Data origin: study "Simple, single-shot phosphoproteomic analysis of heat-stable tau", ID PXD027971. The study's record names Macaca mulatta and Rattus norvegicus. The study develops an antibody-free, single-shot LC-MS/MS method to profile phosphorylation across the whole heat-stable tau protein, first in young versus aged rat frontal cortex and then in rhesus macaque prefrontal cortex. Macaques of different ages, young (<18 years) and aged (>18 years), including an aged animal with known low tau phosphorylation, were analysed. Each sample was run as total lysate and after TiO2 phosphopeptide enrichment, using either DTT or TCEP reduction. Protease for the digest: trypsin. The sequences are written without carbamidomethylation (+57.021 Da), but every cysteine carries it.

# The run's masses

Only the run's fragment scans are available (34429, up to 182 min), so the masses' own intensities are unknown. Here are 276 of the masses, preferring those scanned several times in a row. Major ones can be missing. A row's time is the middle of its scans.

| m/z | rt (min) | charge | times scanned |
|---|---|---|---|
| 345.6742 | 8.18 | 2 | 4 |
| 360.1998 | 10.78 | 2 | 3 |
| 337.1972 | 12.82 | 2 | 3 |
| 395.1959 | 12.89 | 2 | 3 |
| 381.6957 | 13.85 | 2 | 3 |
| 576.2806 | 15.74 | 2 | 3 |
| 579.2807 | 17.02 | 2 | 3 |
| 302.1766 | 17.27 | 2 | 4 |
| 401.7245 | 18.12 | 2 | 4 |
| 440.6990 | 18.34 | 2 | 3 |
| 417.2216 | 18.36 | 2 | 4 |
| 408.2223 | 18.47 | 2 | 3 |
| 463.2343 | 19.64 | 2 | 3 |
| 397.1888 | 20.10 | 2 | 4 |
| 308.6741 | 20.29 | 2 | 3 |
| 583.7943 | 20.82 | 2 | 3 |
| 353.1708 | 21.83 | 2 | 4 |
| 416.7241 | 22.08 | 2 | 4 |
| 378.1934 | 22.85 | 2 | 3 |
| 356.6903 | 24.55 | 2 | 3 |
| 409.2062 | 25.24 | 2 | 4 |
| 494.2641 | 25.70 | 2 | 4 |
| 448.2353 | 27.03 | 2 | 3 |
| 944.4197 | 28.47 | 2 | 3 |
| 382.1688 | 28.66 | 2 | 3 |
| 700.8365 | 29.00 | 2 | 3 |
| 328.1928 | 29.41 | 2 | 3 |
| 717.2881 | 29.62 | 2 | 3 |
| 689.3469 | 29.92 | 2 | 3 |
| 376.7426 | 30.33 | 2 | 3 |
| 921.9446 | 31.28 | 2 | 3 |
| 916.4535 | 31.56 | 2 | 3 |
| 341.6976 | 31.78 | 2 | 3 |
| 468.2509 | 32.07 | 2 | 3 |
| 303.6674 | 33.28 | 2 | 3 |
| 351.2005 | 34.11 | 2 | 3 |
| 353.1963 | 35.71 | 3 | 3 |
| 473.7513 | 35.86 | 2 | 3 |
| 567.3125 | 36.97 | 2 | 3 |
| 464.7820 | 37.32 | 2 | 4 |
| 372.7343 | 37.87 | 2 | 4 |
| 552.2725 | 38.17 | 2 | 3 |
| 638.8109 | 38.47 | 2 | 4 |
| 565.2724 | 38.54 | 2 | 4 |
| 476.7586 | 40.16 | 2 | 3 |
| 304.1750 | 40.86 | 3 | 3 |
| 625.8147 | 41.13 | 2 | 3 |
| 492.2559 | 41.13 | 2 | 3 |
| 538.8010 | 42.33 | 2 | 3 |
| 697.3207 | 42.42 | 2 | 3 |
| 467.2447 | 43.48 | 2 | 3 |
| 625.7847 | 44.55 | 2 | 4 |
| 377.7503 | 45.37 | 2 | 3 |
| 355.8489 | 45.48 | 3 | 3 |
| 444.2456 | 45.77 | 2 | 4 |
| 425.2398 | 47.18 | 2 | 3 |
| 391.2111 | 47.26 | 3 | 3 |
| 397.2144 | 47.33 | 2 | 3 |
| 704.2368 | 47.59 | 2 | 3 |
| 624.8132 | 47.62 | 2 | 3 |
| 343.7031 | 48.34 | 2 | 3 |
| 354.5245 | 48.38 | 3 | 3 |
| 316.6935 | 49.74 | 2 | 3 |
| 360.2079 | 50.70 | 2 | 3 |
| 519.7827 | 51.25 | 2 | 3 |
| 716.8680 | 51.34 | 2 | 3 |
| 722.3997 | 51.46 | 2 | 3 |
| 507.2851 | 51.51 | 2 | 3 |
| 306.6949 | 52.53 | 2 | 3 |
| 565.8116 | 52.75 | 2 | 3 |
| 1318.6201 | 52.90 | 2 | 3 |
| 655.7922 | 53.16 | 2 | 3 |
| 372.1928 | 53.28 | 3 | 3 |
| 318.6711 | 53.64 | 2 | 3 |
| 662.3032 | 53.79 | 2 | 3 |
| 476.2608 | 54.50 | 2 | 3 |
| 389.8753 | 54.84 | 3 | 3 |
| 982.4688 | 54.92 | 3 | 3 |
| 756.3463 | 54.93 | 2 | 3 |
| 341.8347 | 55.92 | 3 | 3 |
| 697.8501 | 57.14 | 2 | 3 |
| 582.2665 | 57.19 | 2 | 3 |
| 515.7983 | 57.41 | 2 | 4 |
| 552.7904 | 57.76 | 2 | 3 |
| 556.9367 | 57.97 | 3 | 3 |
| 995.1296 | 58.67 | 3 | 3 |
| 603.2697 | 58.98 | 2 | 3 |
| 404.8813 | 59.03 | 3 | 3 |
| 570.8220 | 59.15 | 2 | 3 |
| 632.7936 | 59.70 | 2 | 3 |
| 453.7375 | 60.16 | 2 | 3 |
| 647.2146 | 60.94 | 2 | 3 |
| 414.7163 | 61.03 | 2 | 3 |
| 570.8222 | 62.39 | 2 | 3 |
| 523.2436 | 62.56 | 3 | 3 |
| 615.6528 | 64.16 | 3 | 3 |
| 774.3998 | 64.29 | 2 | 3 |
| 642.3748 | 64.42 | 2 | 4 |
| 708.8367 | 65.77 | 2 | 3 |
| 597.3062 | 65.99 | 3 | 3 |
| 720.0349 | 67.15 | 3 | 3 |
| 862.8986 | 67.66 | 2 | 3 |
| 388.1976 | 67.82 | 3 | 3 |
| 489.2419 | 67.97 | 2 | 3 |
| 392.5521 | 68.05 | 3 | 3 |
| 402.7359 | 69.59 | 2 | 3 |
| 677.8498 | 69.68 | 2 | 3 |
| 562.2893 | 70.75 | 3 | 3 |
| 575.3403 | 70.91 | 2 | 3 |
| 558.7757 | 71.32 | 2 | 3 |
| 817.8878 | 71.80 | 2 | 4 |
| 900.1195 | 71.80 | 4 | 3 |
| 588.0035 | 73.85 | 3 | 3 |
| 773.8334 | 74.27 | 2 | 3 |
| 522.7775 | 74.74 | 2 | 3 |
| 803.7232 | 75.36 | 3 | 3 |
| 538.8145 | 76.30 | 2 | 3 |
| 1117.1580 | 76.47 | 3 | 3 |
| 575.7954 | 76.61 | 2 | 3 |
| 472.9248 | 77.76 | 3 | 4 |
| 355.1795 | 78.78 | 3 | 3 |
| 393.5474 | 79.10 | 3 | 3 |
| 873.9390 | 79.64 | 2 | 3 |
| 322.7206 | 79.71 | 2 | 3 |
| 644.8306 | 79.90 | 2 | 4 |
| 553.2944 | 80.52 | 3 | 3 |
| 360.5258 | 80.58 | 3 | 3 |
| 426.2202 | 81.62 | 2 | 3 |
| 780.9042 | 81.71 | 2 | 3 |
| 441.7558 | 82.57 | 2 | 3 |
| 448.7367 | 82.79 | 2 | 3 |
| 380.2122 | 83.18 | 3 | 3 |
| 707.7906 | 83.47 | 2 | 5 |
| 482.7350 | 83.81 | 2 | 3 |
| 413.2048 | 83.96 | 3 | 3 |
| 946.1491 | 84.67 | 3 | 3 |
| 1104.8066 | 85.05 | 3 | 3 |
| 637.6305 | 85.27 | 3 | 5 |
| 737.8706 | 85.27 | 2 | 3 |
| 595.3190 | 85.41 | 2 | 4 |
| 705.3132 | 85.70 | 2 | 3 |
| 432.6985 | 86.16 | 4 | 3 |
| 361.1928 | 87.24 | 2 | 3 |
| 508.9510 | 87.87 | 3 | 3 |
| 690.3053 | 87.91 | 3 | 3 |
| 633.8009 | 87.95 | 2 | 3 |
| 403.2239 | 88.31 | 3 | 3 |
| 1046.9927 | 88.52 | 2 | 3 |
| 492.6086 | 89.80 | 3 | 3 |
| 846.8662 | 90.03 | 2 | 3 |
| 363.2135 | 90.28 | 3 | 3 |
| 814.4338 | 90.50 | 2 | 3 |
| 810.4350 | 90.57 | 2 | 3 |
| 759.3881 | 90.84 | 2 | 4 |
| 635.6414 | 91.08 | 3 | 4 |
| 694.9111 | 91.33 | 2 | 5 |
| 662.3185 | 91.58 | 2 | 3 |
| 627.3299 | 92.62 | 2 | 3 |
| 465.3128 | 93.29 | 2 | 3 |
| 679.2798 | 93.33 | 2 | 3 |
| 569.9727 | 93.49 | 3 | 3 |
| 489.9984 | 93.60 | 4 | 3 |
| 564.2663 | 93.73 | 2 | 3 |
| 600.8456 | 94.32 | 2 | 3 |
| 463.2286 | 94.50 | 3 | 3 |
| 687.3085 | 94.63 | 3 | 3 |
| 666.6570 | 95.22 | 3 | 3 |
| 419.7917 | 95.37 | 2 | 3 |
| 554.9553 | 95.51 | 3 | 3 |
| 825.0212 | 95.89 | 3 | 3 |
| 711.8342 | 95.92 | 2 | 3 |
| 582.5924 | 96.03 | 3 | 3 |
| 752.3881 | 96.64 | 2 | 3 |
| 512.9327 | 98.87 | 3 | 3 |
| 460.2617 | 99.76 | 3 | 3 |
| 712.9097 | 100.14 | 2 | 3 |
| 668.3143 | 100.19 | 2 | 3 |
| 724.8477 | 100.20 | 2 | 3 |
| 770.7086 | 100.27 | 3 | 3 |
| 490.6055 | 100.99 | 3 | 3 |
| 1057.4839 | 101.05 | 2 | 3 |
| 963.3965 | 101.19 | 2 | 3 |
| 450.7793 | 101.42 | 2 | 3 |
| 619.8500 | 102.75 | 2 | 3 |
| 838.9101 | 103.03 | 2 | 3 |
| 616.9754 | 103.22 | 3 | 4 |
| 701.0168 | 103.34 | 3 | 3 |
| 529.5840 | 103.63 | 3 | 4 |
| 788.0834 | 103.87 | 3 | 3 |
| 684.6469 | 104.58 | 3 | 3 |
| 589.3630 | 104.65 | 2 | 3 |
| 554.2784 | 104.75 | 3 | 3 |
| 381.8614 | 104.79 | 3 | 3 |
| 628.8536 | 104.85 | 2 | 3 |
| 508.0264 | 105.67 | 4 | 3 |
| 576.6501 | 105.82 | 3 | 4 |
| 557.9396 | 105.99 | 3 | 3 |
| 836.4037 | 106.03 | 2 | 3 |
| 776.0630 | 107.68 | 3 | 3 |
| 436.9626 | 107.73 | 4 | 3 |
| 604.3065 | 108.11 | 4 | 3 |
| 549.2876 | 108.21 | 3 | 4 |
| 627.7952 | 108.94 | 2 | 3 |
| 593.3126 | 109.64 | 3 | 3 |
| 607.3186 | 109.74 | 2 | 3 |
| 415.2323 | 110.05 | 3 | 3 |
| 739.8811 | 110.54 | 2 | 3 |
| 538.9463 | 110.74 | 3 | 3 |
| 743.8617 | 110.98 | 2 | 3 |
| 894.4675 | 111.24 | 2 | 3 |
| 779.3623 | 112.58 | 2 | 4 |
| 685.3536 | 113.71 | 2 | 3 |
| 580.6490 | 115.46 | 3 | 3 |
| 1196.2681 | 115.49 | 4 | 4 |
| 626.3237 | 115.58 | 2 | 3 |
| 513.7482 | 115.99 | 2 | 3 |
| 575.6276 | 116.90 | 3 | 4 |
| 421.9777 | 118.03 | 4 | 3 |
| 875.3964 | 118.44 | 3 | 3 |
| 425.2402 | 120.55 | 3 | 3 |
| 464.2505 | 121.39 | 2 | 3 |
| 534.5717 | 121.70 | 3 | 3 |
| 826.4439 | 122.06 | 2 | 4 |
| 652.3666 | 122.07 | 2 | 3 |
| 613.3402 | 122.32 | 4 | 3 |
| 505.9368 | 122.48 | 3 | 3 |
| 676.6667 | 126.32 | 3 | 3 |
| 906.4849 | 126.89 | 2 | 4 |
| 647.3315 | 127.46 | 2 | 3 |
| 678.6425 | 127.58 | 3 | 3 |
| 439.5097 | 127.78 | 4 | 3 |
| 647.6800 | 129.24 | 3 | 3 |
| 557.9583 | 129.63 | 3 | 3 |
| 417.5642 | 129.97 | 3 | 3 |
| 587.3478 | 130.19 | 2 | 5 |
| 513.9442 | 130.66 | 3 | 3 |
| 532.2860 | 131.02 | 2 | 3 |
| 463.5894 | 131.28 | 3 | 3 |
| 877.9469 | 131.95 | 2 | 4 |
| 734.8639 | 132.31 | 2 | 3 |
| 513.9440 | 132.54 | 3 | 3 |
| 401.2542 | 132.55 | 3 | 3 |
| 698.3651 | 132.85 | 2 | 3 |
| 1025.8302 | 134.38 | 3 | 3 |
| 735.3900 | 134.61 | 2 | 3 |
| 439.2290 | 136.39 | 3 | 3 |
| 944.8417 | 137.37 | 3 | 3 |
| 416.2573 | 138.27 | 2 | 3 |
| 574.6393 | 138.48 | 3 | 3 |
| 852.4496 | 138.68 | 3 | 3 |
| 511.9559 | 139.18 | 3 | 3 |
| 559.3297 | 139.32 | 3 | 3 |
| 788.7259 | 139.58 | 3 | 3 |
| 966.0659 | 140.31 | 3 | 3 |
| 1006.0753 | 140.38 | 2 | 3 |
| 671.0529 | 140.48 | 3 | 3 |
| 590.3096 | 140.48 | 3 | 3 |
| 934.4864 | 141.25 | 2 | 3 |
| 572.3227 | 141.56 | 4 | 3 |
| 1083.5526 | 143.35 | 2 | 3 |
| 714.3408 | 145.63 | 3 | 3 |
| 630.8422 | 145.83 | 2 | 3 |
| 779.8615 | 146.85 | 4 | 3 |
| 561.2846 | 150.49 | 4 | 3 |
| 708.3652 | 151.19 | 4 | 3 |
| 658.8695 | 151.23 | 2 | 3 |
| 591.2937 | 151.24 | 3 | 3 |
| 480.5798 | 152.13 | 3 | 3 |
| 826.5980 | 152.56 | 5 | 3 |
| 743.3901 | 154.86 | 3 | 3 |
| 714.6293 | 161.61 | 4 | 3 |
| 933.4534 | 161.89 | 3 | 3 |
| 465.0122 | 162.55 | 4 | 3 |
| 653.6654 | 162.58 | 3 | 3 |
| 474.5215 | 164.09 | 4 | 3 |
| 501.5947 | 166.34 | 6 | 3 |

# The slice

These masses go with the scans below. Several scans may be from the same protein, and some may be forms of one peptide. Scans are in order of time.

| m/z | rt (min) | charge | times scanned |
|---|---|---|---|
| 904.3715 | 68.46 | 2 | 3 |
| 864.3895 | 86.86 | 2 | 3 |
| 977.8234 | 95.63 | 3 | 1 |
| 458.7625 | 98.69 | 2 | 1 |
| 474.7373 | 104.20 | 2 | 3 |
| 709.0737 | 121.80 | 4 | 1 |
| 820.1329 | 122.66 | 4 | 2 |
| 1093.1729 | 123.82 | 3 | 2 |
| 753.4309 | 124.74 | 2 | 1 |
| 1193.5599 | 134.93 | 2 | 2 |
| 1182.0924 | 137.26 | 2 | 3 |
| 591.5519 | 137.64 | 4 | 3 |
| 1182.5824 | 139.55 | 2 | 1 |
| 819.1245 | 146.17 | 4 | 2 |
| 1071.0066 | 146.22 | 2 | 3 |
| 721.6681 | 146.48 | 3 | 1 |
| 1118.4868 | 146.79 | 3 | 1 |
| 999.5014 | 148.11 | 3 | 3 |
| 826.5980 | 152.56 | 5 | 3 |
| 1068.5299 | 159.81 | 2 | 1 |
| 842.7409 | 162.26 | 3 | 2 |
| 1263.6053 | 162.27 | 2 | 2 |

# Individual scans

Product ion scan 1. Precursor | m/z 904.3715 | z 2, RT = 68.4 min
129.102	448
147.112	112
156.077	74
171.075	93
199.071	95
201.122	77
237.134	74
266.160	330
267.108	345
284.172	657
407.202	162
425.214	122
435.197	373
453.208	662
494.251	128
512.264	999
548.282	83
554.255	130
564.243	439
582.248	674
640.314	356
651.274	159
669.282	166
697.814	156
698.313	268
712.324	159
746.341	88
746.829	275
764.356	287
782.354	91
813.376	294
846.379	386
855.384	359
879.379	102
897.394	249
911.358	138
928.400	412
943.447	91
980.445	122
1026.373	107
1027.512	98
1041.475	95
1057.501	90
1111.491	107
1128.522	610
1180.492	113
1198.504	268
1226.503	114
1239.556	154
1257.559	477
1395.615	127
Possible identities:
#1 ESVHESIDTMS[Phospho]PMHK 0.99
Peak labels:
y1: 147.112
y2: 284.172
y4: 512.264
y7: 911.358
y8: 1026.373
y10: 1226.503
b4: 453.208
b5: 582.248
b6: 669.282
b7: 782.354
b8: 897.394
y1-H2O: 129.102
y2-H2O: 266.160
y4-H2O: 494.251
y6-H3PO4: 712.324
y7-H3PO4: 813.376
y8-H3PO4: 928.400
y9-H3PO4: 1041.475
y10-H3PO4: 1128.522
y11-H3PO4: 1257.559
y12-H3PO4^2: 697.814
b2-H2O: 199.071
b4-H2O: 435.197
b5-H2O: 564.243
b6-H2O: 651.274
b7-H2O: 764.356
b8-H2O: 879.379
b9-H2O: 980.445
b11-H3PO4: 1198.504
a4: 425.214
a5: 554.255
prec-H3PO4^2: 855.384
int SI: 201.122
int VH: 237.134
int HE: 267.108

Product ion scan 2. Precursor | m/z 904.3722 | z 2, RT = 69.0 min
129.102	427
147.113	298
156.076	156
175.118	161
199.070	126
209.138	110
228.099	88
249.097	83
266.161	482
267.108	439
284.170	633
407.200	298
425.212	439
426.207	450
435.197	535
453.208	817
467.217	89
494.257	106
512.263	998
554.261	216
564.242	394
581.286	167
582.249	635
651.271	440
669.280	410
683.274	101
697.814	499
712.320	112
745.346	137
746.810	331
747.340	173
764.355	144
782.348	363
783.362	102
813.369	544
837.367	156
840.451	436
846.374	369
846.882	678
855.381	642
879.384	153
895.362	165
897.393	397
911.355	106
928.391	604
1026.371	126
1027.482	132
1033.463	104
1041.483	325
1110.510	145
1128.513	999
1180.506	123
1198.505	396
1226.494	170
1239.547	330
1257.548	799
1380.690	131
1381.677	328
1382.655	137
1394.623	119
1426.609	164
Same precursor as scan 1. Shared peaks include that scan's b6, b8, y1, y2, y4, y7, y8 and y10.
Possible identities:
#1 ESVHESIDTMS[Phospho]PMHK 0.99
Peak labels:
y1: 147.113
y2: 284.170
y4: 512.263
y7: 911.355
y8: 1026.371
y10: 1226.494
y12^2: 746.810
b4: 453.208
b5: 582.249
b6: 669.280
b8: 897.393
y1-H2O: 129.102
y2-H2O: 266.161
y4-H2O: 494.257
y5-H3PO4: 581.286
y6-H3PO4: 712.320
y7-H3PO4: 813.369
y8-H3PO4: 928.391
y9-H3PO4: 1041.483
y10-H3PO4: 1128.513
y11-H3PO4: 1257.548
y12-H3PO4: 1394.623
y12-H3PO4^2: 697.814
y13-H3PO4^2: 747.340
b2-H2O: 199.070
b4-H2O: 435.197
b5-H2O: 564.242
b6-H2O: 651.271
b7-H2O: 764.355
b8-H2O: 879.384
b11-H3PO4: 1198.505
b13-H3PO4: 1426.609
a4: 425.212
prec-H3PO4^2: 855.381
prec-H2O^2: 895.362
int HE-H2O: 249.097
int HE: 267.108

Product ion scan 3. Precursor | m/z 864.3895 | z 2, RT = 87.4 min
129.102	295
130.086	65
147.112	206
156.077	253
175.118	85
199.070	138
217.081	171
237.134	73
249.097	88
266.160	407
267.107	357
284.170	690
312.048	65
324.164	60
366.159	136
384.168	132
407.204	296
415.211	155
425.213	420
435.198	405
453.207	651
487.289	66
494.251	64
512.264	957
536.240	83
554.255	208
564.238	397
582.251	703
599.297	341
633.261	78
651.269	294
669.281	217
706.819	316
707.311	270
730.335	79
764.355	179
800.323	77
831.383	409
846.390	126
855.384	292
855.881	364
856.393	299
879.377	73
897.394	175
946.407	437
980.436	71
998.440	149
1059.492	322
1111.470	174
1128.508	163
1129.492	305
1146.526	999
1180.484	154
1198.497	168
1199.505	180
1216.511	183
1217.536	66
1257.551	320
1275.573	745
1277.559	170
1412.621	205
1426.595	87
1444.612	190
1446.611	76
Compared with scan 1, this peptide measures about 79.96 Da lighter. The peaks in common include scan 1's b4, b5, b6, b8, y1, y2 and y4. Moved by the same mass: scan 1's y7 to 831.383, y8 to 946.407, y10 to 1146.526.
Possible identities:
#1 ESVHESIDTMSPMHK 0.99
Peak labels:
y1: 147.112
y2: 284.170
y3: 415.211
y4: 512.264
y5: 599.297
y6: 730.335
y7: 831.383
y8: 946.407
y9: 1059.492
y10: 1146.526
y11: 1275.573
y12: 1412.621
y12^2: 706.819
b2: 217.081
b4: 453.207
b5: 582.251
b6: 669.281
b8: 897.394
b9: 998.440
b10: 1129.492
b11: 1216.511
b13: 1444.612
y1-H2O: 129.102
y1-NH3: 130.086
y2-H2O: 266.160
y4-H2O: 494.251
y10-H2O: 1128.508
y11-H2O: 1257.551
b2-H2O: 199.070
b4-H2O: 435.198
b5-H2O: 564.238
b6-H2O: 651.269
b7-H2O: 764.355
b8-H2O: 879.377
b9-H2O: 980.436
b10-H2O: 1111.470
b11-H2O: 1198.497
b13-H2O: 1426.595
a4: 425.213
a5: 554.255
prec-H2O^2: 855.384
prec-NH3^2: 855.881
int VH: 237.134
int HE-H2O: 249.097
int HE: 267.107
int SVH: 324.164
int PMH: 366.159
b11-H2O isotope: 1199.505

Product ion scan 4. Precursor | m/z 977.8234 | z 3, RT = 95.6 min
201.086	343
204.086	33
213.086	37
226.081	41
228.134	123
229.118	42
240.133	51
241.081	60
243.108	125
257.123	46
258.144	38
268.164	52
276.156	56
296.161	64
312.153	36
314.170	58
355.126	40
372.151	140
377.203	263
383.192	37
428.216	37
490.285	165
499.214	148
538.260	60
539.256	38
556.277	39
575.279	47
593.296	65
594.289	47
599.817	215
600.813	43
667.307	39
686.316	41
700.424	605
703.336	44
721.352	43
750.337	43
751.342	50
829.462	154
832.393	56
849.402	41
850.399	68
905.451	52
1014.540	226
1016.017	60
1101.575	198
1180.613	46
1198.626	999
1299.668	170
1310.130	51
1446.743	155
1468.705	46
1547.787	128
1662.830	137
Possible identities:
#1 EAINQETVQQKDTFTPSGQEPILTEK 0.99
Peak labels:
y2: 276.156
y3: 377.203
y4: 490.285
y6: 700.424
y7: 829.462
y9: 1014.540
y10: 1101.575
y11: 1198.626
y11^2: 599.817
y12: 1299.668
y13: 1446.743
y14: 1547.787
y15: 1662.830
b2: 201.086
b3: 314.170
b4: 428.216
b5: 556.277
y2-H2O: 258.144
y11-H2O: 1180.613
b3-H2O: 296.161
b5-H2O: 538.260
b6-H2O: 667.307
b13-NH3: 1468.705
int IN: 228.134
int NQ: 243.108
int QQ: 257.123
int NQE: 372.151
int PSGQE: 499.214

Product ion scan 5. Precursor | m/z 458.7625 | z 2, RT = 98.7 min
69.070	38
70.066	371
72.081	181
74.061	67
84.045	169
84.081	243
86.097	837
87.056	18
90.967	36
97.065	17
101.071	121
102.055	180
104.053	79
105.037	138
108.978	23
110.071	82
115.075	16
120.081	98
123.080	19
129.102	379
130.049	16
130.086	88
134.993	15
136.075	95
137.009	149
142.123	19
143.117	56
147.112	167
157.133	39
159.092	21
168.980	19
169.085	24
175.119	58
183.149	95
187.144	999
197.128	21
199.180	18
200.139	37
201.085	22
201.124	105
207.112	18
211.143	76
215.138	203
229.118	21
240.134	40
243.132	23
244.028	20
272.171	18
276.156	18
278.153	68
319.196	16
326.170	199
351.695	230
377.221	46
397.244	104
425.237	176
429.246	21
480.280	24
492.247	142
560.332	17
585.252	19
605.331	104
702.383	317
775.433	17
Possible identities:
#1 TLPLDVMK 0.99
Peak labels:
y1: 147.112
y2: 278.153
y3: 377.221
y4: 492.247
y5: 605.331
y6: 702.383
y6^2: 351.695
b2: 215.138
y1-H2O: 129.102
y1-NH3: 130.086
b2-H2O: 197.128
a1: 74.061
a2: 187.144
int LP-CO: 183.149
int LD-CO: 201.124
int LP: 211.143
int LD: 229.118
int PLD: 326.170
int PLDV: 425.237
imm. P: 70.066
imm. V: 72.081
imm. K-NH3: 84.081
imm. L/I: 86.097
imm. M: 104.053

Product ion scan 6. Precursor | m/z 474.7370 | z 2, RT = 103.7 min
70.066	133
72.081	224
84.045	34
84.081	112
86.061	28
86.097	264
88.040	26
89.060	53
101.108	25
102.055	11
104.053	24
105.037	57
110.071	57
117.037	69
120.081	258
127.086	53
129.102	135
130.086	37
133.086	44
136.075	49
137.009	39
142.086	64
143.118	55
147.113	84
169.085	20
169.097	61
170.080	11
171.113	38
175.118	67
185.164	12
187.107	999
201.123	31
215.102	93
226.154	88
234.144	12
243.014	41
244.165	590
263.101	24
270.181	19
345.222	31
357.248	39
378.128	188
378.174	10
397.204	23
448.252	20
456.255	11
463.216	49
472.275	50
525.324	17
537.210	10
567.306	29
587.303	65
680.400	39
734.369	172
Possible identities:
#1 DVFDDIPK 0.99
Peak labels:
y1: 147.113
y2: 244.165
y3: 357.248
y4: 472.275
y5: 587.303
y6: 734.369
b2: 215.102
y1-H2O: 129.102
y1-NH3: 130.086
y2-H2O: 226.154
a1: 88.040
a2: 187.107
int FD: 263.101
int FDD: 378.128
imm. P: 70.066
imm. V: 72.081
imm. K-NH3: 84.081
imm. L/I: 86.097
imm. K: 101.108
imm. F: 120.081

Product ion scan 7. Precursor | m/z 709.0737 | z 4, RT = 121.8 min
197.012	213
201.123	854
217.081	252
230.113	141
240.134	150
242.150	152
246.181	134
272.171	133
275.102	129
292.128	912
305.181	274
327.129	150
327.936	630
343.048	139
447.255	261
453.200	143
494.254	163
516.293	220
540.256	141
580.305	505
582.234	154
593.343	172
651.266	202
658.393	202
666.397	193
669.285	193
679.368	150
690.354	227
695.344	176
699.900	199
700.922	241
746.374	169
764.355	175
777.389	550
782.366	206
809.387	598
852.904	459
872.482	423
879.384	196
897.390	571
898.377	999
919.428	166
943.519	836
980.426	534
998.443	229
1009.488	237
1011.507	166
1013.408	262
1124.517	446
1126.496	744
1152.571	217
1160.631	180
Relative to scan 3, the neutral mass is about 1105.50 Da heavier. Recurring here: that scan's b2, b6, b8 and b9.
Possible identities:
#1 ESVHESIDTMSPMHKN[Deamidated]GDKEFQTGK 0.95
Peak labels:
y3: 305.181
y5: 580.305
y9: 1009.488
y10: 1124.517
y12^2: 695.344
y14^2: 809.387
y15^2: 852.904
b2: 217.081
b6: 669.285
b7: 782.366
b8: 897.390
b9: 998.443
b6-H2O: 651.266
b7-H2O: 764.355
b8-H2O: 879.384
b9-H2O: 980.426
int PMHK: 494.254

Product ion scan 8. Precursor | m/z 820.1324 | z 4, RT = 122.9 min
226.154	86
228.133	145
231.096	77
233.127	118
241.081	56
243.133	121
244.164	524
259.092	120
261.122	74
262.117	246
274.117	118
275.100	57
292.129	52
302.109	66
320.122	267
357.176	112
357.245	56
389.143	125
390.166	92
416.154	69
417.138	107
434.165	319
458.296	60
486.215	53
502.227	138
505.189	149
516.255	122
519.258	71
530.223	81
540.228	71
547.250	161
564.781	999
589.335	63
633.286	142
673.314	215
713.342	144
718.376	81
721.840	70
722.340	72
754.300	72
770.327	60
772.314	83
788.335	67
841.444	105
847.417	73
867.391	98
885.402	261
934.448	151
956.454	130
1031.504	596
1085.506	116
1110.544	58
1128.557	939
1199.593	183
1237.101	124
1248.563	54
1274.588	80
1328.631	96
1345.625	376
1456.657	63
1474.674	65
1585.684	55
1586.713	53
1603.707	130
Possible identities:
#1 DGFNIEEPYEDKPDKTAEAPPSEEMTLPK 0.99
Peak labels:
y2: 244.164
y3: 357.245
y4: 458.296
y5: 589.335
y6: 718.376
y7: 847.417
y8: 934.448
y9: 1031.504
y9^2: 516.255
y10: 1128.557
y10^2: 564.781
y11: 1199.593
y12: 1328.631
b3: 320.122
b4: 434.165
b5: 547.250
y2-H2O: 226.154
y10-H2O: 1110.544
b3-H2O: 302.109
b4-H2O: 416.154
b4-NH3: 417.138
b5-NH3: 530.223
a3: 292.129
int NI: 228.133
int EE-CO: 231.096
int PY-CO: 233.127
int EE-H2O: 241.081
int IE: 243.133
int EE: 259.092
int PY: 261.122
int FN: 262.117
int NIE: 357.176
int EPY: 390.166
int NIEE: 486.215
int PYED: 505.189
int PPSEE: 540.228
int PYEDK: 633.286

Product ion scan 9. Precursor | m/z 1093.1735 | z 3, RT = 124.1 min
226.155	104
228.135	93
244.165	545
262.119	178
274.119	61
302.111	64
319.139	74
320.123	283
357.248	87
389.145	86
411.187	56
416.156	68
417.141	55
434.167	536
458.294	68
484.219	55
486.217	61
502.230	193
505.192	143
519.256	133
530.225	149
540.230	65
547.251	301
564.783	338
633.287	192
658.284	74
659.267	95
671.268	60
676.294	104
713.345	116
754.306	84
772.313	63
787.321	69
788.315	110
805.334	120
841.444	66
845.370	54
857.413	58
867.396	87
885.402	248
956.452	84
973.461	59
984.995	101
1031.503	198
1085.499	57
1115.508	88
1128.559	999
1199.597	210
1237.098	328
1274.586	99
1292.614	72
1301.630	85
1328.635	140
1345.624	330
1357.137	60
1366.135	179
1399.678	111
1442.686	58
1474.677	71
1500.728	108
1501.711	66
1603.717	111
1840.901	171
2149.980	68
Same neutral mass as scan 8, at another charge. Recurring here: scan 8's y2, y3, y4, y9, y10, y10^2, y11 and y12.
Possible identities:
#1 DGFNIEEPYEDKPDKTAEAPPSEEMTLPK 0.99
Peak labels:
y2: 244.165
y3: 357.248
y4: 458.294
y9: 1031.503
y10: 1128.559
y10^2: 564.783
y11: 1199.597
y12: 1328.635
y13: 1399.678
y14: 1500.728
y17: 1840.901
y18^2: 984.995
y22^2: 1237.098
y24^2: 1366.135
b3: 320.123
b4: 434.167
b5: 547.251
b6: 676.294
b7: 805.334
y2-H2O: 226.155
y23-H2O^2: 1292.614
y24-H2O^2: 1357.137
b3-H2O: 302.111
b4-H2O: 416.156
b4-NH3: 417.141
b5-NH3: 530.225
b6-H2O: 658.284
b6-NH3: 659.267
b7-H2O: 787.321
b7-NH3: 788.315
a5: 519.256
int NI: 228.135
int FN: 262.119
int GFN: 319.139
int PPSE: 411.187
int NIEE: 486.217
int PYED: 505.192
int PPSEE: 540.230
int PYEDK: 633.287
int PPSEEM: 671.268

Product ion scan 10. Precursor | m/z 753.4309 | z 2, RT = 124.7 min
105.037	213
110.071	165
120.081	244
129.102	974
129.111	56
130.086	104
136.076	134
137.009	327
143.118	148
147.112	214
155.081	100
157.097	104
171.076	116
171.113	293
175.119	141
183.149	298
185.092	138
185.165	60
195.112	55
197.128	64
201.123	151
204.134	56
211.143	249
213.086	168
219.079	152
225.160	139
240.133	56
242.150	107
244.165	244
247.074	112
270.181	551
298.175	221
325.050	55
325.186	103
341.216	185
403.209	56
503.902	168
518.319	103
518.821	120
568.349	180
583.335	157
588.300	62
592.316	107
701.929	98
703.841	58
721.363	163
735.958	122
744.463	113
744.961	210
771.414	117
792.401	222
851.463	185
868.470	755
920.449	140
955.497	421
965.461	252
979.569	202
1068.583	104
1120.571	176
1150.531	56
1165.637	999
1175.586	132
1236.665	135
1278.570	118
Possible identities:
#1 GLVAPISPGPLTPMR 0.99
Peak labels:
y1: 175.119
y3: 403.209
y7: 771.414
y8: 868.470
y9: 955.497
y10: 1068.583
y11: 1165.637
y12: 1236.665
b2: 171.113
b3: 270.181
b4: 341.216
a2: 143.118
int PIS: 298.175

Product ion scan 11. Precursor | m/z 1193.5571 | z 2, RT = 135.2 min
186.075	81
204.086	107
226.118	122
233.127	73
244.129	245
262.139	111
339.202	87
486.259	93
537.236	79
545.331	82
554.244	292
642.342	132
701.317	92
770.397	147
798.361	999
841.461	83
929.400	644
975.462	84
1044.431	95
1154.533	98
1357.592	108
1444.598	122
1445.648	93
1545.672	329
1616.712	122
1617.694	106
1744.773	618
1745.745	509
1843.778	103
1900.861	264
Possible identities:
#1 DKIEGVGAATSAELDMPFYEDK 0.99
Peak labels:
y2: 262.139
y4: 554.244
y5: 701.317
y6: 798.361
y7: 929.400
y8: 1044.431
y11: 1357.592
y13: 1545.672
y14: 1616.712
y16: 1744.773
y18: 1900.861
b2: 244.129
b4: 486.259
b6: 642.342
b8: 770.397
b2-H2O: 226.118
b3-H2O: 339.202
int PFYE: 537.236

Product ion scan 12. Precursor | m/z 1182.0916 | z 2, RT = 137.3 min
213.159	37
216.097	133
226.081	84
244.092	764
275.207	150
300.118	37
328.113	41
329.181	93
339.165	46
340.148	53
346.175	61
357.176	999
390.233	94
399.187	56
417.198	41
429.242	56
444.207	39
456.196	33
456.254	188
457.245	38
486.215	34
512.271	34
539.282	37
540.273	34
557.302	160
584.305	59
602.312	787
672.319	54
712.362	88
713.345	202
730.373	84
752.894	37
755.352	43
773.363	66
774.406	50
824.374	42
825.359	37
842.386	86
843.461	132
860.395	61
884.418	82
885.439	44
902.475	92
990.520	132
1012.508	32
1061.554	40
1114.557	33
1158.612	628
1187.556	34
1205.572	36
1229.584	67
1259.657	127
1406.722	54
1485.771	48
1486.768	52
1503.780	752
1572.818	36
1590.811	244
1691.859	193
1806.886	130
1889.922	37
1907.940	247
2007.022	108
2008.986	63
Possible identities:
#1 NEIVTDTSPFTPAFLQPDDKK 0.99
Peak labels:
y2: 275.207
y3: 390.233
y5: 602.312
y6: 730.373
y7: 843.461
y8: 990.520
y9: 1061.554
y10: 1158.612
y11: 1259.657
y12: 1406.722
y13: 1503.780
y14: 1590.811
y15: 1691.859
y16: 1806.886
y17: 1907.940
y18: 2007.022
b2: 244.092
b3: 357.176
b6: 672.319
b7: 773.363
b8: 860.395
b11: 1205.572
y5-H2O: 584.305
y6-H2O: 712.362
y6-NH3: 713.345
y13-H2O: 1485.771
y13-NH3: 1486.768
y14-H2O: 1572.818
y17-H2O: 1889.922
b2-H2O: 226.081
b3-H2O: 339.165
b3-NH3: 340.148
b5-H2O: 539.282
b5-NH3: 540.273
b7-H2O: 755.352
b8-H2O: 842.386
b11-H2O: 1187.556
a2: 216.097
a3: 329.181
int IV: 213.159
int PDD: 328.113
int PFT: 346.175
int VTDT: 417.198

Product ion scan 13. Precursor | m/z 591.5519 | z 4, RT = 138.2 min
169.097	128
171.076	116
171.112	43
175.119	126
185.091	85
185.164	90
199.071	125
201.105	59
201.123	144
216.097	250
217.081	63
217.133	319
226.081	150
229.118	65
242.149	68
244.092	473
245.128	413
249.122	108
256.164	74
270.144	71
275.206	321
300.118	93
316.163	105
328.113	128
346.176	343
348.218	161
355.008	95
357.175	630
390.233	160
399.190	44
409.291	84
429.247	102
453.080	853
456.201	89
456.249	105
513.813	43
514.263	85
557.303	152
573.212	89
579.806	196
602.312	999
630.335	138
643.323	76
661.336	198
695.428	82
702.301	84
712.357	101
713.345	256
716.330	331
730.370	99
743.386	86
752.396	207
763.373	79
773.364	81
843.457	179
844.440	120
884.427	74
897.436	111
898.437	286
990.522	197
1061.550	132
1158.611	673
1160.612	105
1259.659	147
The same neutral mass as scan 12, in a different charge state. Recurring here: scan 12's y3, y5, y6, y7, y8, y9, y10 and y11.
Possible identities:
#1 NEIVTDTSPFTPAFLQPDDKK 0.99
Peak labels:
y2: 275.206
y3: 390.233
y5: 602.312
y6: 730.370
y7: 843.457
y8: 990.522
y9: 1061.550
y10: 1158.611
y10^2: 579.806
y11: 1259.659
y11^2: 630.335
y13^2: 752.396
b2: 244.092
b3: 357.175
b4: 456.249
b7: 773.364
y6-H2O: 712.357
y6-NH3: 713.345
y13-H2O^2: 743.386
b2-H2O: 226.081
a2: 216.097
int PA: 169.097
int SP: 185.091
int TD-H2O: 199.071
int VT: 201.123
int TD: 217.081
int PF-CO: 217.133
int LQ: 242.149
int PF: 245.128
int FT: 249.122
int TPA: 270.144
int PAF: 316.163
int PDD: 328.113
int PFT: 346.176
int PAFL: 429.247
int PFTPA: 514.263
int PAFLQ: 557.303
int PFTPAF: 661.336

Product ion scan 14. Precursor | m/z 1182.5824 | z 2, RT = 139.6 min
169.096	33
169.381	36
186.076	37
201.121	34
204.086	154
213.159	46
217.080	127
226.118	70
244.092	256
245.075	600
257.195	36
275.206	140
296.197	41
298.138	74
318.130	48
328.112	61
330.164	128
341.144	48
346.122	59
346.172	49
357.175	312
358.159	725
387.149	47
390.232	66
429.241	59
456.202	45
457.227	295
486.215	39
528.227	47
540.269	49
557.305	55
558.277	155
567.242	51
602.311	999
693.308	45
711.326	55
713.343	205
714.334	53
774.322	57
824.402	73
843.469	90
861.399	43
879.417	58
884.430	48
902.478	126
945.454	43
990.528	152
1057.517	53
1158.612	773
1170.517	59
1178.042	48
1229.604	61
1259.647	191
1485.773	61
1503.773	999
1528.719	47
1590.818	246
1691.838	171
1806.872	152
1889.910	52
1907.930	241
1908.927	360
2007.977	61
Relative to scan 13, the neutral mass is about 0.97 Da heavier. The peaks in common include that scan's y2, y3, y5, y8, y10 and y11. Shifted by that mass: scan 13's b4 to 457.227.
Possible identities:
#1 N[Deamidated]EIVTDTSPFTPAFLQPDDKK 0.95
Peak labels:
y2: 275.206
y3: 390.232
y5: 602.311
y8: 990.528
y10: 1158.612
y11: 1259.647
y13: 1503.773
y14: 1590.818
y15: 1691.838
y16: 1806.872
y17: 1907.930
b2: 245.075
b3: 358.159
b4: 457.227
b5: 558.277
y2-H2O: 257.195
y6-NH3: 713.343
y13-H2O: 1485.773
y17-H2O: 1889.910
y17-H2O^2: 945.454
b5-H2O: 540.269
a2: 217.080
a3: 330.164
int PA: 169.096
int VT: 201.121
int IV: 213.159
int QP: 226.118
int TDT: 318.130
int PDD: 328.112
int QPD: 341.144
int PFT: 346.172
int PAFLQ: 557.305
y17 isotope: 1908.927

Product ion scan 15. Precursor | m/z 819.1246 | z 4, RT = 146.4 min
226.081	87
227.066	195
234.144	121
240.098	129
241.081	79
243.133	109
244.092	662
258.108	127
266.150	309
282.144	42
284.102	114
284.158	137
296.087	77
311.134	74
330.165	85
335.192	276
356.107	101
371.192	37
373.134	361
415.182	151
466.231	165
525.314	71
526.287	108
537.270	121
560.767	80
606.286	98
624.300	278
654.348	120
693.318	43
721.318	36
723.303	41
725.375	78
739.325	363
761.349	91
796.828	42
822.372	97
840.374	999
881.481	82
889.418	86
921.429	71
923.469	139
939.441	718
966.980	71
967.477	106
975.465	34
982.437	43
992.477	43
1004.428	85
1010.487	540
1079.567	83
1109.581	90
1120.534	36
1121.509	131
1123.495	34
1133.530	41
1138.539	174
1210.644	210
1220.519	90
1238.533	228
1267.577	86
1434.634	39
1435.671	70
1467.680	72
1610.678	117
Possible identities:
#1 DQEPTTDMSKQDSFPVSLEQAVTDSAMTSK 0.99
Peak labels:
y2: 234.144
y3: 335.192
y4: 466.231
y5: 537.270
y6: 624.300
y7: 739.325
y8: 840.374
y9: 939.441
y10: 1010.487
y11: 1138.539
y12: 1267.577
b2: 244.092
b3: 373.134
y6-H2O: 606.286
y7-H2O: 721.318
y9-H2O: 921.429
y10-H2O: 992.477
y11-H2O: 1120.534
y11-NH3: 1121.509
y11-H2O^2: 560.767
b2-H2O: 226.081
b2-NH3: 227.066
b3-NH3: 356.107
b14-H2O^2: 796.828
b20-H2O^2: 1123.495
int QE-H2O: 240.098
int LE: 243.133
int QE: 258.108
int PVS-H2O: 266.150
int PVS: 284.158
int SLE: 330.165
int LEQ: 371.192
int PTTD: 415.182
int PVSLE: 526.287
int PVSLEQ: 654.348

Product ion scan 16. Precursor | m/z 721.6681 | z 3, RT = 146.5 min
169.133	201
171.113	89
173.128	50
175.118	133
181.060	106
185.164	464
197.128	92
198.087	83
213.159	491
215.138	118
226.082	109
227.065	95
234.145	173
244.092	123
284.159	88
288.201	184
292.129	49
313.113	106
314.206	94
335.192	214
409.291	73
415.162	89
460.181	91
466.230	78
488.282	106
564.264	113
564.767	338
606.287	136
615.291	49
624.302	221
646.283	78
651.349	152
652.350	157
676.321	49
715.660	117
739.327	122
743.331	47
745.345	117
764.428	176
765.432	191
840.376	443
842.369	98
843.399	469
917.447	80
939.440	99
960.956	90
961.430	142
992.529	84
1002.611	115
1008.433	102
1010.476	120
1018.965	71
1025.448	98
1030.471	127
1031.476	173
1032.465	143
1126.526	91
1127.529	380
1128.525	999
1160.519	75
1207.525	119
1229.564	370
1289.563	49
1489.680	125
Compared with scan 15, the neutral mass is about 1110.49 Da lighter. Recurring here: scan 15's y2, y3, y4, y6, y7, y8, y9 and y10.
Possible identities:
#1 QDSFPVSLEQAVTDSAMTSK + a sodium ion in place of a proton (+21.982 Da) (site open) 0.90
Peak labels:
y2: 234.145
y3: 335.192
y4: 466.230
y6: 624.302
y7: 739.327
y8: 840.376
y9: 939.440
y10: 1010.476
y12: 1289.563
y14: 1489.680
y14^2: 745.345
y16^2: 843.399
b2: 244.092
b9: 1025.448
y6-H2O: 606.287
b2-H2O: 226.082
b2-NH3: 227.065
b3-H2O: 313.113
b4-H2O: 460.181
b7-H2O: 743.331
b9-NH3: 1008.433
b11-NH3: 1207.525
prec-H2O^3: 715.660
int PVS: 284.159
int PVSLE[Cation:Na]Q: 676.321

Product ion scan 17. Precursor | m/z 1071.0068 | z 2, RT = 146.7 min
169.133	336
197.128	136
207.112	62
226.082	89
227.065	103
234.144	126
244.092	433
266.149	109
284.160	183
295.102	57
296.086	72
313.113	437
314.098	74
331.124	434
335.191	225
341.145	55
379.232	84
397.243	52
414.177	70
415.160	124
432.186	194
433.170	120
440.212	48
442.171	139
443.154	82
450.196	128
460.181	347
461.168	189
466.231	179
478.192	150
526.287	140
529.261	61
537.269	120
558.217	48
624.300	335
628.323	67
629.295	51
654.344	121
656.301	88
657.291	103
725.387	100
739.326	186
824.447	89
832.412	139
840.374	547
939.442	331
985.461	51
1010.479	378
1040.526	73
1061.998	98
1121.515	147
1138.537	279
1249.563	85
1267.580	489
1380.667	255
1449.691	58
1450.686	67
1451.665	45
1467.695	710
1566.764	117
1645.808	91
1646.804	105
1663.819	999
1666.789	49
Relative to scan 16, the neutral mass is about 21.98 Da lighter. Shared peaks include scan 16's y2, y3, y4, y6, y7, y8, y9 and y10. Moved by the same mass, divided by the ion's charge: that scan's y12 to 1267.580, y14 to 1467.695, y16^2 to 832.412.
Possible identities:
#1 QDSFPVSLEQAVTDSAMTSK 0.99
Peak labels:
y2: 234.144
y3: 335.191
y4: 466.231
y5: 537.269
y6: 624.300
y7: 739.326
y8: 840.374
y9: 939.442
y10: 1010.479
y11: 1138.537
y12: 1267.580
y13: 1380.667
y14: 1467.695
y15: 1566.764
y16: 1663.819
y16^2: 832.412
b2: 244.092
b3: 331.124
b4: 478.192
y11-NH3: 1121.515
y12-H2O: 1249.563
y14-H2O: 1449.691
y16-H2O: 1645.808
b2-H2O: 226.082
b2-NH3: 227.065
b3-H2O: 313.113
b3-NH3: 314.098
b4-H2O: 460.181
b4-NH3: 461.168
b5-NH3: 558.217
b6-H2O: 656.301
b6-NH3: 657.291
b9-H2O: 985.461
a4: 450.196
prec-H2O^2: 1061.998
int PV-CO: 169.133
int PV: 197.128
int PVS-H2O: 266.149
int PVS: 284.160
int PVSL: 397.243
int PVSLE: 526.287
int PVSLEQ: 654.344
y14-H2O isotope: 1450.686
y16-H2O isotope: 1646.804

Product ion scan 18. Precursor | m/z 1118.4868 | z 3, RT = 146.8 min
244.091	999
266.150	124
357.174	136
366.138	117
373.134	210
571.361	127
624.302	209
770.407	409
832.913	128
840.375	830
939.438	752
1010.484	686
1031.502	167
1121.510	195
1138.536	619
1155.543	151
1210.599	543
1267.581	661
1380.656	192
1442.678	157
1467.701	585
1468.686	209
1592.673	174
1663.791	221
Possible identities:
#1 DQEPTTDMS[Phospho]KQDSFPVSLEQAVTDSAMTSK 0.30
#2 DQEPTTDMSKQDS[Phospho]FPVSLEQAVTDSAMTSK 0.30
#3 DQEPT[Phospho]TDMSKQDSFPVSLEQAVTDSAMTSK 0.20
#4 DQEPTT[Phospho]DMSKQDSFPVSLEQAVTDSAMTSK 0.15
These differ only in where the modification sits.
Peak labels under the best match:
y6: 624.302
y8: 840.375
y9: 939.438
y10: 1010.484
y11: 1138.536
y12: 1267.581
y13: 1380.656
y14: 1467.701
y16: 1663.791
b2: 244.091
b3: 373.134
y11-NH3: 1121.510
b14-H3PO4: 1592.673

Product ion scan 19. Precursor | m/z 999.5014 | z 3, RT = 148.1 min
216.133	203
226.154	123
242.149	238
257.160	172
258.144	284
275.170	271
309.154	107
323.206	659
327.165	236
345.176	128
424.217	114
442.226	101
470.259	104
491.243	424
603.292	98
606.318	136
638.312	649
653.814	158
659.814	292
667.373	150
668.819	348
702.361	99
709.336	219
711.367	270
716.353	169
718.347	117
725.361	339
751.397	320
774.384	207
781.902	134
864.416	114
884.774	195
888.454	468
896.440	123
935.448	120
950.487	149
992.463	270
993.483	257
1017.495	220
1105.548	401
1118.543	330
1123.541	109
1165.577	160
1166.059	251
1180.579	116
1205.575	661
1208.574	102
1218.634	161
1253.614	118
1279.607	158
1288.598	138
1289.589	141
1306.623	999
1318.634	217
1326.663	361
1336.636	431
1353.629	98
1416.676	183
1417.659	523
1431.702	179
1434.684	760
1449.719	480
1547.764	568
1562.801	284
Possible identities:
#1 ESKPPKPADEEAGIIQTSTEHIFSEQK 0.99
Peak labels:
y2: 275.170
y4: 491.243
y5: 638.312
y6: 751.397
y7: 888.454
y8: 1017.495
y9: 1118.543
y10: 1205.575
y10^2: 603.292
y11: 1306.623
y11^2: 653.814
y12: 1434.684
y13: 1547.764
y13^2: 774.384
y24^2: 1326.663
y24^3: 884.774
b3: 345.176
b4: 442.226
b6: 667.373
b9: 950.487
b11: 1208.574
b12: 1279.607
b13: 1336.636
b13^2: 668.819
b14: 1449.719
b14^2: 725.361
b15: 1562.801
b15^2: 781.902
b21^2: 1123.541
b23^2: 1253.614
y2-H2O: 257.160
y2-NH3: 258.144
y11-H2O: 1288.598
y11-NH3: 1289.589
y12-H2O: 1416.676
y12-NH3: 1417.659
y12-NH3^2: 709.336
b3-H2O: 327.165
b4-H2O: 424.217
b13-H2O: 1318.634
b13-H2O^2: 659.814
b14-H2O: 1431.702
b14-H2O^2: 716.353
a11: 1180.579
prec-H2O^3: 993.483
int SK: 216.133
int KP: 226.154
int IQ: 242.149
int KPP: 323.206
int PPKPAD: 606.318

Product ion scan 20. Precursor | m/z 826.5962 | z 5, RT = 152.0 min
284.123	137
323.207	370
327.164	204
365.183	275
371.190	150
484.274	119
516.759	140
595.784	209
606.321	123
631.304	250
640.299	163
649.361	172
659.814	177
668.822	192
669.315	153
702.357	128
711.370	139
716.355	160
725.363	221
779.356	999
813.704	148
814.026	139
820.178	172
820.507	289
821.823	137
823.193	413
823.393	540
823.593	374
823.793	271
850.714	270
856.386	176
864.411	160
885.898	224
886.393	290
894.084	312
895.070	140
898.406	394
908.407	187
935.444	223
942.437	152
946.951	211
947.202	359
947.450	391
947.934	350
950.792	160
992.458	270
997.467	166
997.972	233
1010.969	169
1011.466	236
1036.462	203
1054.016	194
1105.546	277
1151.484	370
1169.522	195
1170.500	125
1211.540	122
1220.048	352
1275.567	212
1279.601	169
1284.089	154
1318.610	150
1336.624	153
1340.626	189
Relative to scan 19, this peptide measures about 1132.46 Da heavier. Shared peaks include that scan's b12, b13, b13^2 and b14^2. Shifted by that mass, divided by the ion's charge: scan 19's y10^2 to 1169.522 (y20^2 here), y11^2 to 1220.048 (y21^2 here), y13^2 to 1340.626 (y23^2 here).
Possible identities:
#1 ESKPPKPADEEAGIIQTSTEHIFSEQKDQEPTTDMSK 0.90
Peak labels:
y3: 365.183
y7: 779.356
y8: 908.407
y9: 1036.462
y10: 1151.484
y15^2: 885.898
y16^2: 942.437
y17^2: 1010.969
y20^2: 1169.522
y21^2: 1220.048
y21^3: 813.704
y22^2: 1284.089
y22^3: 856.386
y23^2: 1340.626
y23^3: 894.084
b12: 1279.601
b12^2: 640.299
b13: 1336.624
b13^2: 668.822
b14^2: 725.363
b26^3: 950.792
y21-NH3^2: 1211.540
y22-NH3^2: 1275.567
b3-H2O: 327.164
b6-H2O: 649.361
b11-H2O^2: 595.784
b12-H2O^2: 631.304
b13-H2O: 1318.610
b13-H2O^2: 659.814
b14-H2O^2: 716.355
prec-NH3^5: 823.193
int PAD: 284.123
int KPP: 323.207
int EAGI: 371.190
int PPKPAD: 606.321
prec-NH3^5 isotope: 823.393
prec-NH3^5 2nd isotope: 823.593
prec-NH3^5 3rd isotope: 823.793
y15^2 isotope: 886.393
y17^2 isotope: 1011.466

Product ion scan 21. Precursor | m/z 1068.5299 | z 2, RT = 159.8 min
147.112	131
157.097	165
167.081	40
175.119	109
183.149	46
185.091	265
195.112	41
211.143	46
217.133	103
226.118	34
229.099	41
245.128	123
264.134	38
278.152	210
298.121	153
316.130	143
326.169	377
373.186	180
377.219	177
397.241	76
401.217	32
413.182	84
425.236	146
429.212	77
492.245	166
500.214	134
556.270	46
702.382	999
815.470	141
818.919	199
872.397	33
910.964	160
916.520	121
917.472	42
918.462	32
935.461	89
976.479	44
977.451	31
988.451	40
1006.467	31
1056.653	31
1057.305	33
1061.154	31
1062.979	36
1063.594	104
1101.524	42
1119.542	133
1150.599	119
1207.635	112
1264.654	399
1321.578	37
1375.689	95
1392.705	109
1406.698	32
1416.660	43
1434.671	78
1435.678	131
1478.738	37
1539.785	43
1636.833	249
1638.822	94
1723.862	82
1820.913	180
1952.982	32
Relative to scan 5, this peptide measures about 1219.53 Da heavier. The peaks in common include that scan's y1, y2, y3, y4 and y6. Shifted by that mass: that scan's b2 to 1434.671 (b14 here).
Possible identities:
#1 SPMPSPFQGGSFTLPLDVMK 0.99
Peak labels:
y1: 147.112
y2: 278.152
y3: 377.219
y4: 492.245
y6: 702.382
y7: 815.470
y8: 916.520
y10: 1150.599
y11: 1207.635
y12: 1264.654
y13: 1392.705
y14: 1539.785
y15: 1636.833
y15^2: 818.919
y16: 1723.862
y17: 1820.913
y17^2: 910.964
y18^2: 976.479
b2: 185.091
b3: 316.130
b4: 413.182
b5: 500.214
b8: 872.397
b13: 1321.578
b14: 1434.671
y13-NH3: 1375.689
b2-H2O: 167.081
b3-H2O: 298.121
b14-H2O: 1416.660
a2: 157.097
int LP-CO: 183.149
int LP: 211.143
int PF-CO: 217.133
int PM: 229.099
int PF: 245.128
int PLD: 326.169
int PFQ: 373.186
int PLDV: 425.236
int PSPF: 429.212
b14 isotope: 1435.678

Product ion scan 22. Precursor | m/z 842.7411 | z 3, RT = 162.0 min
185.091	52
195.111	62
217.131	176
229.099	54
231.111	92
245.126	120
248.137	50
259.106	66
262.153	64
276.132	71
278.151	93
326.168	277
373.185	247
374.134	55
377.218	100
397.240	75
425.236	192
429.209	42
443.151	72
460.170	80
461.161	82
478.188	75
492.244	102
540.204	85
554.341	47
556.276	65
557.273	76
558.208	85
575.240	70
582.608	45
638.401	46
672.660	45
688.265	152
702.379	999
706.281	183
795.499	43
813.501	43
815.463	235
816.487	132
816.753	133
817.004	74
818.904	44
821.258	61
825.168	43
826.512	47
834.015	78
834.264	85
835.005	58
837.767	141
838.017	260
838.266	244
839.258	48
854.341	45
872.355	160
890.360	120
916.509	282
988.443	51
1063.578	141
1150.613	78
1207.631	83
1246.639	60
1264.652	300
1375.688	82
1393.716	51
Relative to scan 21, the neutral mass is about 390.16 Da heavier. Shared peaks include that scan's y3, y4, y6, y7, y8, y10, y11 and y12. Shifted by that mass: that scan's b2 to 575.240 (b5 here), b3 to 706.281 (b6 here), b5 to 890.360 (b8 here).
Possible identities:
#1 QFDSPMPSPFQGGSFTLPLDVMK 0.99
Peak labels:
y2: 278.151
y3: 377.218
y4: 492.244
y6: 702.379
y7: 815.463
y8: 916.509
y9: 1063.578
y10: 1150.613
y11: 1207.631
y12: 1264.652
b2: 276.132
b4: 478.188
b5: 575.240
b6: 706.281
b8: 890.360
y12-H2O: 1246.639
y13-NH3: 1375.688
b2-NH3: 259.106
b3-NH3: 374.134
b4-NH3: 461.161
b6-H2O: 688.265
b8-H2O: 872.355
a2: 248.137
int SP: 185.091
int PF-CO: 217.131
int PM: 229.099
int PF: 245.126
int PLD: 326.168
int PFQ: 373.185
int PLDV: 425.236
int PSPF: 429.209
int PLDVM: 556.276

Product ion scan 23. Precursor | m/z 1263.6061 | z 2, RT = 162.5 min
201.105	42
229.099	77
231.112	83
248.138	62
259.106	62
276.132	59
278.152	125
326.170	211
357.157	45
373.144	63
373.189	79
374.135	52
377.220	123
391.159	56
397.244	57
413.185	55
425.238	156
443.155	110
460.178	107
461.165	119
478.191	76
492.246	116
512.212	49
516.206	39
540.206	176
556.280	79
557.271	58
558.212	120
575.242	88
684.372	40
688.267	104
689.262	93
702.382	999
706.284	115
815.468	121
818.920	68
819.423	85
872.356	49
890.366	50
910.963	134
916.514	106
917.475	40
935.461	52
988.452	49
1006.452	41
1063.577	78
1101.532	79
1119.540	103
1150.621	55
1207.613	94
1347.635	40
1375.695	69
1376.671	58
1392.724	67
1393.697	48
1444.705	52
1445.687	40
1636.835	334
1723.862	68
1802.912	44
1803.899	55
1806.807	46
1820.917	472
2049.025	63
Same neutral mass as scan 22, in a different charge state. Recurring here: that scan's y2, y3, y4, y6, y7, y8, y9 and y10.
Possible identities:
#1 QFDSPMPSPFQGGSFTLPLDVMK 0.99
Peak labels:
y2: 278.152
y3: 377.220
y4: 492.246
y6: 702.382
y7: 815.468
y8: 916.514
y9: 1063.577
y10: 1150.621
y13: 1392.724
y15: 1636.835
y15^2: 818.920
y16: 1723.862
y17: 1820.917
y17^2: 910.963
y19: 2049.025
b2: 276.132
b3: 391.159
b4: 478.191
b5: 575.242
b6: 706.284
b8: 890.366
y6-H2O: 684.372
y13-NH3: 1375.695
y17-H2O: 1802.912
y17-NH3: 1803.899
b2-NH3: 259.106
b3-NH3: 374.135
b4-H2O: 460.178
b4-NH3: 461.165
b5-NH3: 558.212
b6-H2O: 688.267
b6-NH3: 689.262
b8-H2O: 872.356
b17-H2O: 1806.807
a2: 248.138
int PM-CO: 201.105
int PM: 229.099
int PLD: 326.170
int SPMP: 413.185
int PLDV: 425.238
int PLDVM: 556.280
int PSPFQ: 557.271
y15^2 isotope: 819.423

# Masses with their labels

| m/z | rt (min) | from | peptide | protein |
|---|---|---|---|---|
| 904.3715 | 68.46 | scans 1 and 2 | ESVHESIDTMS[Phospho]PMHK | Microtubule-associated protein (G7N8T0) |
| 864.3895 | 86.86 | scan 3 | ESVHESIDTMSPMHK | Microtubule-associated protein (G7N8T0) |
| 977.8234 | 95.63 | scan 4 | EAINQETVQQKDTFTPSGQEPILTEK | Microtubule-associated protein (G7N8T0) |
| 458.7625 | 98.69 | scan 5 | TLPLDVMK | Microtubule-associated protein (G7N8T0) |
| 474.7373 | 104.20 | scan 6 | DVFDDIPK | Microtubule-associated protein (G7N8T0) |
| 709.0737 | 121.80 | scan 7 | ESVHESIDTMSPMHKN[Deamidated]GDKEFQTGK | Microtubule-associated protein (G7N8T0) |
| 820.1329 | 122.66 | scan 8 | DGFNIEEPYEDKPDKTAEAPPSEEMTLPK | Microtubule-associated protein (G7N8T0) |
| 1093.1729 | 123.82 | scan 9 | DGFNIEEPYEDKPDKTAEAPPSEEMTLPK | Microtubule-associated protein (G7N8T0) |
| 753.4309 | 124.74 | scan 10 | GLVAPISPGPLTPMR | Microtubule-associated protein (G7N8T0) |
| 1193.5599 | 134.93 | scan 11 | DKIEGVGAATSAELDMPFYEDK | Microtubule-associated protein (G7N8T0) |
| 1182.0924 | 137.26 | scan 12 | NEIVTDTSPFTPAFLQPDDKK | Microtubule-associated protein (G7N8T0) |
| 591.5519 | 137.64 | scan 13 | NEIVTDTSPFTPAFLQPDDKK | Microtubule-associated protein (G7N8T0) |
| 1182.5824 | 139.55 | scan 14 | N[Deamidated]EIVTDTSPFTPAFLQPDDKK | Microtubule-associated protein (G7N8T0) |
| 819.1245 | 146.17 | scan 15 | DQEPTTDMSKQDSFPVSLEQAVTDSAMTSK | Microtubule-associated protein (G7N8T0) |
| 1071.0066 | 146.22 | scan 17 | QDSFPVSLEQAVTDSAMTSK | Microtubule-associated protein (G7N8T0) |
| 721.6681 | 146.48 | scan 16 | QDSFPVSLEQAVTDSAMTSK and a sodium ion in place of a proton (+21.982 Da), position not fixed by the fragments | Microtubule-associated protein (G7N8T0) |
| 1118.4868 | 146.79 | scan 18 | DQEPTTDMS[Phospho]KQDSFPVSLEQAVTDSAMTSK (site uncertain) | Microtubule-associated protein (G7N8T0) |
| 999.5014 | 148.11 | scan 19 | ESKPPKPADEEAGIIQTSTEHIFSEQK | Microtubule-associated protein (G7N8T0) |
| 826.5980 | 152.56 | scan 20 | ESKPPKPADEEAGIIQTSTEHIFSEQKDQEPTTDMSK | Microtubule-associated protein (G7N8T0) |
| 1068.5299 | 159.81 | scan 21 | SPMPSPFQGGSFTLPLDVMK | Microtubule-associated protein (G7N8T0) |
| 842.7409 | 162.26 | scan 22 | QFDSPMPSPFQGGSFTLPLDVMK | Microtubule-associated protein (G7N8T0) |
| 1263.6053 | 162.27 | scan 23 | QFDSPMPSPFQGGSFTLPLDVMK | Microtubule-associated protein (G7N8T0) |

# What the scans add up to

- Scans 1, 2, 3, 4, 5, 6, 7, 8, 9, 10, 11, 12, 13, 14, 15, 16, 17, 18, 19, 20, 21, 22 and 23: 15 peptides of Microtubule-associated protein (EGK_04746, G7N8T0). These scans cover residues 279-293, 296-303, 308-351, 364-392, 413-438, 459-515, 545-566 and 600-624 of its 1827 residues.